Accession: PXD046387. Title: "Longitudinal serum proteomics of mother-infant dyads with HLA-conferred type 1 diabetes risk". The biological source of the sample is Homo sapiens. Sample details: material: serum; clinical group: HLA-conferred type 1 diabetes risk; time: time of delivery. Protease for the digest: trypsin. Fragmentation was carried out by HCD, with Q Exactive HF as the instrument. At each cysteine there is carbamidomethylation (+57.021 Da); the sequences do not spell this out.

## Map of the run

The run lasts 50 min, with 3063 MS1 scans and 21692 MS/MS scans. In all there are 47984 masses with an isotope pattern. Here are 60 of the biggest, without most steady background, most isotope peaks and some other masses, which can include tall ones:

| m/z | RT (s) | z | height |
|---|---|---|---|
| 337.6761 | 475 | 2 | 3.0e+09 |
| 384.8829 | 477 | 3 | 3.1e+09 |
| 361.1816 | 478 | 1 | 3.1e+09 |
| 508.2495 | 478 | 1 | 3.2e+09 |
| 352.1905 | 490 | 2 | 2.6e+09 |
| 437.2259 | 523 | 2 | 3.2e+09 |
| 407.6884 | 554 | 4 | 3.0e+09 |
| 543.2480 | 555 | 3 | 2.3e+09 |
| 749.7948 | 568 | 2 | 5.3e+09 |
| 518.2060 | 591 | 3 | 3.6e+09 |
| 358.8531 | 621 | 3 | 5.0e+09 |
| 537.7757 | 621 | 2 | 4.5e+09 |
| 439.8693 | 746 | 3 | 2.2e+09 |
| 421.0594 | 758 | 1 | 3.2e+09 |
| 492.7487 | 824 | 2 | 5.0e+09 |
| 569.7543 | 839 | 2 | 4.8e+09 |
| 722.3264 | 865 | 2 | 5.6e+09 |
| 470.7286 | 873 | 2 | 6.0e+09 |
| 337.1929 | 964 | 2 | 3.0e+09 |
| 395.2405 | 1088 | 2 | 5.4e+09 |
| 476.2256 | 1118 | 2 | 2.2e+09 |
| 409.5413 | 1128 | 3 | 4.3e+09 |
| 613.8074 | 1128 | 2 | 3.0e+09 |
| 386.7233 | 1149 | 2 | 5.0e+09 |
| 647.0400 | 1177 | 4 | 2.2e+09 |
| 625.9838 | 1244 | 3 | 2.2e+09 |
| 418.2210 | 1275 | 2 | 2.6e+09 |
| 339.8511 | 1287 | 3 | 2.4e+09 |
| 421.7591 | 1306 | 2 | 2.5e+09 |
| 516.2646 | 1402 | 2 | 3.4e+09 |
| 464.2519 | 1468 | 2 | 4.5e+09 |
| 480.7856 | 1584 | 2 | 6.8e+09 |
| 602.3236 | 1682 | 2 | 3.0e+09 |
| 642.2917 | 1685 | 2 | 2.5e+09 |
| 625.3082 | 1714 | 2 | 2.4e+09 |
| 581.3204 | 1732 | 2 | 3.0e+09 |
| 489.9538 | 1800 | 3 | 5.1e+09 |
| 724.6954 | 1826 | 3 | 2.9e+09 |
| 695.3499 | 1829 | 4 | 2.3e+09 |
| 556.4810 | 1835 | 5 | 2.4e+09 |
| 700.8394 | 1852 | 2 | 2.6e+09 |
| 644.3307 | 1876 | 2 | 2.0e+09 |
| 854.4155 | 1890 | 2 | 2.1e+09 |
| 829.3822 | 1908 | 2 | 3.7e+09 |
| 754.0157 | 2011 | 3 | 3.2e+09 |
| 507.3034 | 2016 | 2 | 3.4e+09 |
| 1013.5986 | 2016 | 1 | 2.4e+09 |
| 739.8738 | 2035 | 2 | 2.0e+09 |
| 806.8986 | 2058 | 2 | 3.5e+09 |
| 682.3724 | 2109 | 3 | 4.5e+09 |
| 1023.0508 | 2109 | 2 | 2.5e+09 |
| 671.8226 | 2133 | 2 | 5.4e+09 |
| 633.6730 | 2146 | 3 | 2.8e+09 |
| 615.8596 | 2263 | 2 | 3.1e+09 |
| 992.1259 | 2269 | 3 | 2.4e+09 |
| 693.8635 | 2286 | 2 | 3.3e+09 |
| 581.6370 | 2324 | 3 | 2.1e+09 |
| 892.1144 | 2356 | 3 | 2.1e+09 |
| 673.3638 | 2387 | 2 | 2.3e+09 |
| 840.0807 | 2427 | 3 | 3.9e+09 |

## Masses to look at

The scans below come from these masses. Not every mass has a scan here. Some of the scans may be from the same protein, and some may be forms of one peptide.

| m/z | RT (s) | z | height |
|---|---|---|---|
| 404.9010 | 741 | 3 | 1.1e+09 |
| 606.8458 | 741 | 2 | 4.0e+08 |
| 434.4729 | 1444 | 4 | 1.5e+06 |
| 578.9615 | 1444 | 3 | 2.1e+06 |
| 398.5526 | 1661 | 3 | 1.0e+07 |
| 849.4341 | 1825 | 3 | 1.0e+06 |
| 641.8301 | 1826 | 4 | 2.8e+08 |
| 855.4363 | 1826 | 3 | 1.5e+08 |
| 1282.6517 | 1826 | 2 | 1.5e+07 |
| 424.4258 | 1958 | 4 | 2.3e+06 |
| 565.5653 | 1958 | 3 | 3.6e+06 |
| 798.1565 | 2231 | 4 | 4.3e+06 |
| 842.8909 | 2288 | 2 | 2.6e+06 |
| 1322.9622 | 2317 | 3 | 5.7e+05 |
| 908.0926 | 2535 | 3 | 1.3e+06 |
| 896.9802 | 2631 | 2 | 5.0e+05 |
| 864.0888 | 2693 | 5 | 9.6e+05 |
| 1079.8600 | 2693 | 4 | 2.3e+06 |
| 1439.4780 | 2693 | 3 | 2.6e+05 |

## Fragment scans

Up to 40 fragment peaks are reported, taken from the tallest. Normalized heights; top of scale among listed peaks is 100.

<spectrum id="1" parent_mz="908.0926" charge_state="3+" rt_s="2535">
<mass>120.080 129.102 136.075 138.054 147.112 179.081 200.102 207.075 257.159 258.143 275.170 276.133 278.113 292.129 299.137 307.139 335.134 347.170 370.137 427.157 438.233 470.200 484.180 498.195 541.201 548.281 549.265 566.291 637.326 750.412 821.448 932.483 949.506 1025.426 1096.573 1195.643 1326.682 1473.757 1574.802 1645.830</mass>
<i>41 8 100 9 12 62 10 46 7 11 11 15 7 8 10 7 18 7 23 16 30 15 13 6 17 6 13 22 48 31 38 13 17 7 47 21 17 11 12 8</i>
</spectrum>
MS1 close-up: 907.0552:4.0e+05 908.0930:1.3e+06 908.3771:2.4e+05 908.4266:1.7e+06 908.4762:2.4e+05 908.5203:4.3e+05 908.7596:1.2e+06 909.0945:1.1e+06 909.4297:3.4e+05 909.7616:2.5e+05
Labelled peaks: y1 147.112; y2 275.170; y3 438.233; y4 566.291; y5 637.326; y6 750.412; y7 821.448; y8 949.506; y9 1096.573; y10 1195.643; y11 1326.682; y12 1473.757; y13 1574.802; y14 1645.830; b1 207.075; b2 370.137; b3 427.157; b4 484.180; b5 541.201; y1-H2O 129.102; y2-H2O 257.159; y2-NH3 258.143; y4-H2O 548.281; y4-NH3 549.265; y8-NH3 932.483; a1 179.081; int QA 200.102; int FQ 276.133; int YGG 278.113; int QY 292.129; int YGGG 335.134; int FQA 347.170; Imm-F 120.080; Imm-Y 136.075
Best hit: [Carbamyl]-YYGGGYGSTQATFMVFQALAQYQK - very likely, 90%
Source protein: Complement C3 (C3, P01024)

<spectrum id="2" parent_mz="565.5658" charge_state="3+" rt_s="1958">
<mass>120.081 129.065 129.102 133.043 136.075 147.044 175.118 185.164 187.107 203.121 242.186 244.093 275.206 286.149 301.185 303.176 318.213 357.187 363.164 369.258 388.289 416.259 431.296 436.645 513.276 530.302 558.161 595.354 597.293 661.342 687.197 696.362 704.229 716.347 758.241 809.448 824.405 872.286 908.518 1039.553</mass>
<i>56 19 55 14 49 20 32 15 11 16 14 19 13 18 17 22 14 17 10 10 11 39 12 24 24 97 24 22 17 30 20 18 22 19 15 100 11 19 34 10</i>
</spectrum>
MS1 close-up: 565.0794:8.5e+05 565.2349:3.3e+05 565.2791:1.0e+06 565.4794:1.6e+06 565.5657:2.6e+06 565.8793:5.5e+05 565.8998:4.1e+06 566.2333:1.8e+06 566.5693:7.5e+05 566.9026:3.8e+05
Labelled peaks: y1 175.118; y2 303.176; y3 416.259; y4 530.302; y5 661.342; y6 824.405; b2 129.065; b3 244.093; y2-NH3 286.149; y4-NH3 513.276; Imm-F 120.081; Imm-Y 136.075
Best hit: AGDFLEANYMNLQR, carrying an iron(III) ion in place of three protons (+52.911 Da) at an undetermined site - very likely, 90%
Source protein: Complement C3 (C3, P01024)

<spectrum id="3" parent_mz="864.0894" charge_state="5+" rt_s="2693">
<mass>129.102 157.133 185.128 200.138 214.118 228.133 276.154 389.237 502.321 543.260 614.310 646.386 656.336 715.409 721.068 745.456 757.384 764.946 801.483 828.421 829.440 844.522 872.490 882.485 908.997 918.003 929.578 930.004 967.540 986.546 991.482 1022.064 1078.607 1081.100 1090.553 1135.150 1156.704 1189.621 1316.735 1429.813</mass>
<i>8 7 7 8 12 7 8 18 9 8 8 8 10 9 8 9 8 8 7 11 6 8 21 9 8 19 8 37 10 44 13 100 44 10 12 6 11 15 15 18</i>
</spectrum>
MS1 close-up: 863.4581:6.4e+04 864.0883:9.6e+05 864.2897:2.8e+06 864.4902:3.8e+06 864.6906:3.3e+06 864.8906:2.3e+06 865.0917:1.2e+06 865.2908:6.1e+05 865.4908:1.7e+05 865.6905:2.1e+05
Labelled peaks: y2 276.154; y3 389.237; y4 502.321; y6 801.483; y7 929.578; y10 1156.704; y11 1316.735; y12 1429.813; y12(2+) 715.409; y13(2+) 764.946; y15(2+) 872.490; y16(2+) 930.004; y17(2+) 986.546; y18(2+) 1022.064; y19(2+) 1078.607; y20(2+) 1135.150; b6 656.336; b7 757.384; b8 828.421; b9 991.482; b10 1090.553; b11 1189.621; b16(2+) 882.485; b17(2+) 918.003; b18(2+) 967.540; b20(2+) 1081.100; y1-H2O 129.102; b17-H2O(2+) 908.997; a3 228.133; int LA-CO 157.133; int LA 185.128; int VN 214.118
Best hit: APSTWLTAYVVKVFSLAVNLIAIDSQVLCGAVKWLILEK - near certain, 99%
Source protein: Complement C3 (C3, P01024)

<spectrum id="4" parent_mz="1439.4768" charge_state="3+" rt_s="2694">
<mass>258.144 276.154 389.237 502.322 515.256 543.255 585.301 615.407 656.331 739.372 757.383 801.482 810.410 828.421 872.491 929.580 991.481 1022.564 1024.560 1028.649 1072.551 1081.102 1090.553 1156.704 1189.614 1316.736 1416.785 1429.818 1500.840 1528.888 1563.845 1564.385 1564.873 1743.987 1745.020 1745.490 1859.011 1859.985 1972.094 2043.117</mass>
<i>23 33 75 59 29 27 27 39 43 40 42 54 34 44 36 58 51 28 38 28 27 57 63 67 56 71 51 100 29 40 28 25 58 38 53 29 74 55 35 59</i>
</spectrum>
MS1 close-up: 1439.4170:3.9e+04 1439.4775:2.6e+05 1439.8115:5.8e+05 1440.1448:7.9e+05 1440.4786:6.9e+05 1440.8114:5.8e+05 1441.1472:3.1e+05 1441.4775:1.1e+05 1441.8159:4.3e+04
Same neutral mass as scan 3, in a different charge state and at about the same time. Recurring here: that scan's y3, y4, y6, y7, y10, y11, y12 and y15(2+).
Labelled peaks: y2 276.154; y3 389.237; y4 502.322; y5 615.407; y6 801.482; y7 929.580; y8 1028.649; y10 1156.704; y11 1316.736; y12 1429.818; y13 1528.888; y15 1743.987; y15(2+) 872.491; y16 1859.011; y17 1972.094; y18 2043.117; y28(2+) 1564.385; b5 543.255; b6 656.331; b7 757.383; b8 828.421; b9 991.481; b10 1090.553; b11 1189.614; b13 1416.785; b14 1563.845; b19(2+) 1024.560; b20(2+) 1081.102; b28(2+) 1500.840; y2-H2O 258.144; b7-H2O 739.372; b8-H2O 810.410; b10-H2O 1072.551; a5 515.256; int PSTWL 585.301
Best hit: APSTWLTAYVVKVFSLAVNLIAIDSQVLCGAVKWLILEK - near certain, 99%
Source protein: Complement C3 (C3, P01024)

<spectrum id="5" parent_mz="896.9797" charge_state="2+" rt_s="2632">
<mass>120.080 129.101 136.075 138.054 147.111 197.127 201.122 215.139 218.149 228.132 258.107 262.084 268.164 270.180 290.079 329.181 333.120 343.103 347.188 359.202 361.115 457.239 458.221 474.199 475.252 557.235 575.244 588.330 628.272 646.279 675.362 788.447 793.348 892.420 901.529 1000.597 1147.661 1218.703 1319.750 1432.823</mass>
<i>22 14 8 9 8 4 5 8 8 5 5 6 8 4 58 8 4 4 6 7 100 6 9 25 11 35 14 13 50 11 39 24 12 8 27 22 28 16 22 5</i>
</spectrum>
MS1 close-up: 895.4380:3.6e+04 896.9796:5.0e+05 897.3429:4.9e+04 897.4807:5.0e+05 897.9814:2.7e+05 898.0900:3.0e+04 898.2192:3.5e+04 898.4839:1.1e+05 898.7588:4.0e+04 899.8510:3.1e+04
Labelled peaks: y1 147.111; y2 218.149; y3 347.188; y4 475.252; y5 588.330; y6 675.362; y7 788.447; y8 901.529; y9 1000.597; y10 1147.661; y11 1218.703; y12 1319.750; y13 1432.823; b2 290.079; b3 361.115; b4 474.199; b5 575.244; b6 646.279; b7 793.348; b8 892.420; y1-H2O 129.101; y2-NH3 201.122; y3-H2O 329.181; y4-H2O 457.239; y4-NH3 458.221; b3-H2O 343.103; b5-H2O 557.235; b6-H2O 628.272; a2 262.084; a3 333.120; int LT-H2O 197.127; int LT 215.139; int QE 258.107; Imm-F 120.080
Best hit: [Carbamyl]-DMALTAFVLISLQEAK - very likely, 90%
Source protein: Complement C3 (C3, P01024)

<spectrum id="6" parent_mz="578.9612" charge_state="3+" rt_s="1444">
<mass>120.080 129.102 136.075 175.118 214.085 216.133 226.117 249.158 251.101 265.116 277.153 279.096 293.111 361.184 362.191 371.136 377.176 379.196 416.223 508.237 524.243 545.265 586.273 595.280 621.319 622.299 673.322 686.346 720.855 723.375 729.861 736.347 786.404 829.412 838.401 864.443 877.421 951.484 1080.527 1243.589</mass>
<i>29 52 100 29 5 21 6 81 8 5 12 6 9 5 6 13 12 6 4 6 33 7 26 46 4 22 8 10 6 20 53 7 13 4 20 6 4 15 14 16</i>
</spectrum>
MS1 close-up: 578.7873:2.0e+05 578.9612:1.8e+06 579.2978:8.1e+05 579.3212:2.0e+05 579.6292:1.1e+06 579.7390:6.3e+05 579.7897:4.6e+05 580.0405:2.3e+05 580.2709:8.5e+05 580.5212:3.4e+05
Labelled peaks: y1 175.118; y3 377.176; y4 524.243; y5 595.280; y6 723.375; y6(2+) 362.191; y7 838.401; y8 951.484; y9 1080.527; y10 1243.589; y10(2+) 622.299; y11(2+) 686.346; y12(2+) 729.861; y13(2+) 786.404; b2 277.153; y12-H2O(2+) 720.855; a2 249.158; int SK 216.133; int YE-CO 265.116; int YE 293.111; int SKY-H2O 361.184; int SKY 379.196; int SKYE 508.237; Imm-F 120.080; Imm-Y 136.075
Best hit: YISKYELDKAFSDR - near certain, 99%
Source protein: Complement C3 (C3, P01024)

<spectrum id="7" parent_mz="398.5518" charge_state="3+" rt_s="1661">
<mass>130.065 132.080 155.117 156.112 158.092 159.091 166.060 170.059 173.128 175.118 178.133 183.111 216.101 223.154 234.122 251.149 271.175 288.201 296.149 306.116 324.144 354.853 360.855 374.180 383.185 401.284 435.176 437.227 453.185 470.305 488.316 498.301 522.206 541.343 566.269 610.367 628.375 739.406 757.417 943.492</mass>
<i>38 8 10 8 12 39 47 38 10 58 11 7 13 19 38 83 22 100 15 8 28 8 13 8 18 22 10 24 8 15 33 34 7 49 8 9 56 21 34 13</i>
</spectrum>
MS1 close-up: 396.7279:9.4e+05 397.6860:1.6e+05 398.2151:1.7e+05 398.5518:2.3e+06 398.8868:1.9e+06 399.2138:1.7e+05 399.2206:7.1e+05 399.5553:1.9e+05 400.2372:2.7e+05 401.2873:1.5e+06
Labelled peaks: y1 175.118; y2 288.201; y3 401.284; y4 470.305; y5 541.343; y5(2+) 271.175; y6 628.375; y7 757.417; y8 943.492; y9(3+) 360.855; b2 251.149; b3 437.227; b4 566.269; y1-NH3 158.092; y6-H2O 610.367; y7-H2O 739.406; a2 223.154; int S[Dehydrated]L-CO 155.117; int S[Dehydrated]L 183.111; int HW-CO 296.149; int HW 324.144; int HWE-H2O 435.176; int HWE 453.185; Imm-W 159.091
Best hit: IHWESAS[Dehydrated]LLR - toss-up, 60%; IHWES[Dehydrated]ASLLR - long shot, 25%; another sequence or form - long shot, 15%
These differ only in where the modification sits.
Source protein: Complement C3 (C3, P01024)

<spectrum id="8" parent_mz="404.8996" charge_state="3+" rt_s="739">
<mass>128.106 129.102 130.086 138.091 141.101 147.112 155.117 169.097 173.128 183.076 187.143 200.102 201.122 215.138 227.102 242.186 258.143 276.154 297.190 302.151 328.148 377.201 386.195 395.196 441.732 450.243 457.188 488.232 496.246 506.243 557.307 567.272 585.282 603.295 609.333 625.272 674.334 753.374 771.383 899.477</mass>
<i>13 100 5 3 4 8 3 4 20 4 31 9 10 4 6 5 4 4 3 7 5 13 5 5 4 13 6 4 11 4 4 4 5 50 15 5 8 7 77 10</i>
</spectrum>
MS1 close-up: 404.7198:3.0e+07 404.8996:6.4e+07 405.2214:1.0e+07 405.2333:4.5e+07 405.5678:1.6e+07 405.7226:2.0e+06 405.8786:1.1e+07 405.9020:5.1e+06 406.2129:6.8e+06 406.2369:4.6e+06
Labelled peaks: y1 147.112; y2 276.154; y3 377.201; y4 506.243; y5 603.295; y5(2+) 302.151; y6 674.334; y7 771.383; y7(2+) 386.195; y8 899.477; y8(2+) 450.243; y10(2+) 557.307; b2 201.122; y1-H2O 129.102; y1-NH3 130.086; y2-H2O 258.143; y4-H2O 488.232; y5-H2O 585.282; y7-H2O 753.374; y8-NH3(2+) 441.732; a2 173.128; int PA-CO 141.101; int PA 169.097; int TI-CO 187.143; int TI 215.138; int PE 227.102; int IK 242.186; int KPA 297.190; int PET 328.148; int PETE 457.188
Best hit: VTIKPAPETEK - near certain, 99%
Source protein: Complement C3 (C3, P01024)

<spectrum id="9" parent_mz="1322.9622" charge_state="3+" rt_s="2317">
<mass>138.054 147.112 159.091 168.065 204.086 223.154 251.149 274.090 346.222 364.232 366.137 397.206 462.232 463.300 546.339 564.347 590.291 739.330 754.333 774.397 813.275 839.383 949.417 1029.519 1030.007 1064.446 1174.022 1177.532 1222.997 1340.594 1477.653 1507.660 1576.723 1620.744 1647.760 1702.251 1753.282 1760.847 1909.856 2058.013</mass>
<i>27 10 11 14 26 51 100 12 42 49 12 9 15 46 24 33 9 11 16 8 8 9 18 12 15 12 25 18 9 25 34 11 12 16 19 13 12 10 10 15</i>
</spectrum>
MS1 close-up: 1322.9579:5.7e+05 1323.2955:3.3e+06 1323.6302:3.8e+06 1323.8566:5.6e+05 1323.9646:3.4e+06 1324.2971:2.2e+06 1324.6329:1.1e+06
Labelled peaks: y1 147.112; y3 462.232; y4 590.291; y7 949.417; y8 1064.446; y9 1177.532; y10 1340.594; y11 1477.653; y11(2+) 739.330; y12 1576.723; y13 1647.760; y14 1760.847; y17 2058.013; y30(2+) 1702.251; b2 251.149; b3 364.232; b4 463.300; b5 564.347; b14 1507.660; b14(2+) 754.333; b15 1620.744; b16(2+) 839.383; b18 1909.856; b3-H2O 346.222; b5-H2O 546.339; a2 223.154; Imm-W 159.091
Best hit: HLIVTPSGCGEQN[Ammonia-loss]MIGMTPTVIAVHYLDETEQWEK - toss-up, 55%; HLIVTPSGCGEQ[Ammonia-loss]NMIGMTPTVIAVHYLDETEQWEK - long shot, 20%; another sequence or form - long shot, 25%
These differ only in where the modification sits.
Source protein: Complement C3 (C3, P01024), if the peptide is right

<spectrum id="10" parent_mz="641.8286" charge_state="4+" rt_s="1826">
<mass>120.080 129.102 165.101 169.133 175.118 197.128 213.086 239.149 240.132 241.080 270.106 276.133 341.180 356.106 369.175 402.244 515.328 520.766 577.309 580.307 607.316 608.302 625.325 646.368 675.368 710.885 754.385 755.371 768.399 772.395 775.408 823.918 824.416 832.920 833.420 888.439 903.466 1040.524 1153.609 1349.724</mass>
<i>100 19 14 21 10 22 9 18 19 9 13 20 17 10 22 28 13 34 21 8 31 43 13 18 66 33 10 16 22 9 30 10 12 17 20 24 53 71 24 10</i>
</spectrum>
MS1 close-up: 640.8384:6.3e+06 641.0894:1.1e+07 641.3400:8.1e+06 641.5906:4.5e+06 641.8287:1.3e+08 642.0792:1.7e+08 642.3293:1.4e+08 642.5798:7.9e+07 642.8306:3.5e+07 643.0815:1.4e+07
Labelled peaks: y1 175.118; y4 402.244; y5 515.328; y6 646.368; y7 775.408; y8 903.466; y9 1040.524; y9(2+) 520.766; y10 1153.609; y10(2+) 577.309; y12 1349.724; y12(2+) 675.368; y13(2+) 710.885; y14(2+) 768.399; y15(2+) 832.920; b6 625.325; b7 772.395; y15-H2O(2+) 823.918; y16-NH3(2+) 888.439; b2-H2O 239.149; b2-NH3 240.132; b2-H2O(2+) 120.080; b6-H2O 607.316; b6-NH3 608.302; b7-H2O 754.385; b7-NH3 755.371; int PV-CO 169.133; int PV 197.128; int PD 213.086; int PDG 270.106; int FQ 276.133; int KPD 341.180; int PDGV 369.175; y15-H2O(2+)+i 824.416; y15(2+)+i 833.420
Best hit: QKPDGVFQEDAPVIHQEMIGGLR - near certain, 99%
Source protein: Complement C3 (C3, P01024)

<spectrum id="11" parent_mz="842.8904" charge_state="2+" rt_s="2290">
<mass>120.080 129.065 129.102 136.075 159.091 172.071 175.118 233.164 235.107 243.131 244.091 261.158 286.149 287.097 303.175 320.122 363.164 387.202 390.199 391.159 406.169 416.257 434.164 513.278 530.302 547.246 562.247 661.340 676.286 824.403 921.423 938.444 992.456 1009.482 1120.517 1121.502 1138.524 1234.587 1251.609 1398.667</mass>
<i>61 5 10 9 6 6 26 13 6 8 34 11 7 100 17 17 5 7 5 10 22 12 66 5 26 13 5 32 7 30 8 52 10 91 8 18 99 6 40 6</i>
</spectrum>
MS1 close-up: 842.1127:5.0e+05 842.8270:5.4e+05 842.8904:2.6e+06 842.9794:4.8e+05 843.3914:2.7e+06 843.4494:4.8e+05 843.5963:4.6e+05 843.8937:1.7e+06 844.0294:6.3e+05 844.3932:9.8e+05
Relative to scan 2, this peptide measures about 9.91 Da lighter. Shared peaks include that scan's y1, y2, y3, y4, y5 and y6.
Labelled peaks: y1 175.118; y2 303.175; y3 416.257; y4 530.302; y5 661.340; y6 824.403; y7 938.444; y8 1009.482; y9 1138.524; y10 1251.609; y11 1398.667; b2 172.071; b3 287.097; b4 434.164; b5 547.246; b6 676.286; y2-NH3 286.149; y4-NH3 513.278; y7-NH3 921.423; y8-NH3 992.456; y9-H2O 1120.517; y9-NH3 1121.502; y10-NH3 1234.587; a4 406.169; int FL-CO 233.164; int LE 243.131; int FL 261.158; int GDF 320.122; int FLE 390.199; Imm-F 120.080; Imm-Y 136.075
Best hit: [Carbamyl]-AGDFLEANYMNLQR - very likely, 90%
Source protein: Complement C3 (C3, P01024)

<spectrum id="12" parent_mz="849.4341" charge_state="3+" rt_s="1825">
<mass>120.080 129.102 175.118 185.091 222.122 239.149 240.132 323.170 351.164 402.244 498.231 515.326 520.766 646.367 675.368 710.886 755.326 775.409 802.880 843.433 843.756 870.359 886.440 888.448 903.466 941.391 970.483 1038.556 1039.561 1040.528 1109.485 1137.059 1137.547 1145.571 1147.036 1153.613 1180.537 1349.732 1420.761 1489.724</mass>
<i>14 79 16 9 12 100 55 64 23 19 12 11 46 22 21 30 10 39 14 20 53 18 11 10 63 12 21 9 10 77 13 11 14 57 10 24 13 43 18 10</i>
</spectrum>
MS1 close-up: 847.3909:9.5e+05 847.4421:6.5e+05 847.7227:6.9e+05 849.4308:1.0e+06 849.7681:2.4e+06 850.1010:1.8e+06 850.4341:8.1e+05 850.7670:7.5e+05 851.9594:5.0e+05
Relative to scan 10, the neutral mass is about 18.00 Da lighter. The peaks in common include that scan's y7, y8, y9, y9(2+), y10, y12, y12(2+) and y13(2+).
Labelled peaks: y1 175.118; y4 402.244; y5 515.326; y6 646.367; y7 775.409; y8 903.466; y9 1040.528; y9(2+) 520.766; y10 1153.613; y12 1349.732; y12(2+) 675.368; y13 1420.761; y13(2+) 710.886; y17(2+) 970.483; y21(2+) 1145.571; b16(2+) 886.440; y21-NH3(2+) 1137.059; b2-H2O 239.149; b2-NH3 240.132; b2-H2O(2+) 120.080; b10-NH3 1109.485; b14-NH3 1489.724; precursor-NH3(3+) 843.756; int KPD[Dehydrated] 323.170; int PD[Dehydrated]GV 351.164; int PD[Dehydrated]GVF 498.231
Best hit: QKPD[Dehydrated]GVFQEDAPVIHQEMIGGLR - likely, 80%; another sequence or form - long shot, 20%
Source protein: Complement C3 (C3, P01024), if the peptide is right

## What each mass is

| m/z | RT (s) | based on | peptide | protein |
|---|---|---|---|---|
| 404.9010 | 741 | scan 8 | VTIKPAPETEK | C3 |
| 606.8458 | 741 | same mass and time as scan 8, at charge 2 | VTIKPAPETEK | C3 |
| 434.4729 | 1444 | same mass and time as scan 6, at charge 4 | YISKYELDKAFSDR | C3 |
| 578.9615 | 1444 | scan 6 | YISKYELDKAFSDR | C3 |
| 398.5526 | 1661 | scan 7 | IHWESAS[Dehydrated]LLR (site uncertain) | C3 |
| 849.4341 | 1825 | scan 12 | QKPD[Dehydrated]GVFQEDAPVIHQEMIGGLR (uncertain) | C3, if the peptide is right |
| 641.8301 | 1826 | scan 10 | QKPDGVFQEDAPVIHQEMIGGLR | C3 |
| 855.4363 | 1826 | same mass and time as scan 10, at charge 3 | QKPDGVFQEDAPVIHQEMIGGLR | C3 |
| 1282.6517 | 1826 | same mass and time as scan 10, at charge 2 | QKPDGVFQEDAPVIHQEMIGGLR | C3 |
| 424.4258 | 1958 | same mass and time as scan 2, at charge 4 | AGDFLEANYMNLQR with an iron(III) ion in place of three protons (+52.911 Da) (unlocalised) | C3 |
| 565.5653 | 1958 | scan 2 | AGDFLEANYMNLQR plus an iron(III) ion in place of three protons (+52.911 Da), site not determined | C3 |
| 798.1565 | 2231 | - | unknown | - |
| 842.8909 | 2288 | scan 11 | [Carbamyl]-AGDFLEANYMNLQR | C3 |
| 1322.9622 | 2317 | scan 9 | HLIVTPSGCGEQN[Ammonia-loss]MIGMTPTVIAVHYLDETEQWEK (uncertain) | C3, if the peptide is right |
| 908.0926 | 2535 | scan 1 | [Carbamyl]-YYGGGYGSTQATFMVFQALAQYQK | C3 |
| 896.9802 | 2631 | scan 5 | [Carbamyl]-DMALTAFVLISLQEAK | C3 |
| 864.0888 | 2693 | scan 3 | APSTWLTAYVVKVFSLAVNLIAIDSQVLCGAVKWLILEK | C3 |
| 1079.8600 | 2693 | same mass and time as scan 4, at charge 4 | APSTWLTAYVVKVFSLAVNLIAIDSQVLCGAVKWLILEK | C3 |
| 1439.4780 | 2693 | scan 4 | APSTWLTAYVVKVFSLAVNLIAIDSQVLCGAVKWLILEK | C3 |

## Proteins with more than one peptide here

- Scans 1, 2, 3, 4, 5, 6, 7, 8, 10 and 11: 8 peptides of Complement C3 (C3, P01024). These scans cover residues 1073-1134, 1140-1155, 1172-1185, 1261-1284, 1311-1320, 1365-1375 and 1428-1441 of its 1663 residues. Scans 9 and 12 may belong here too.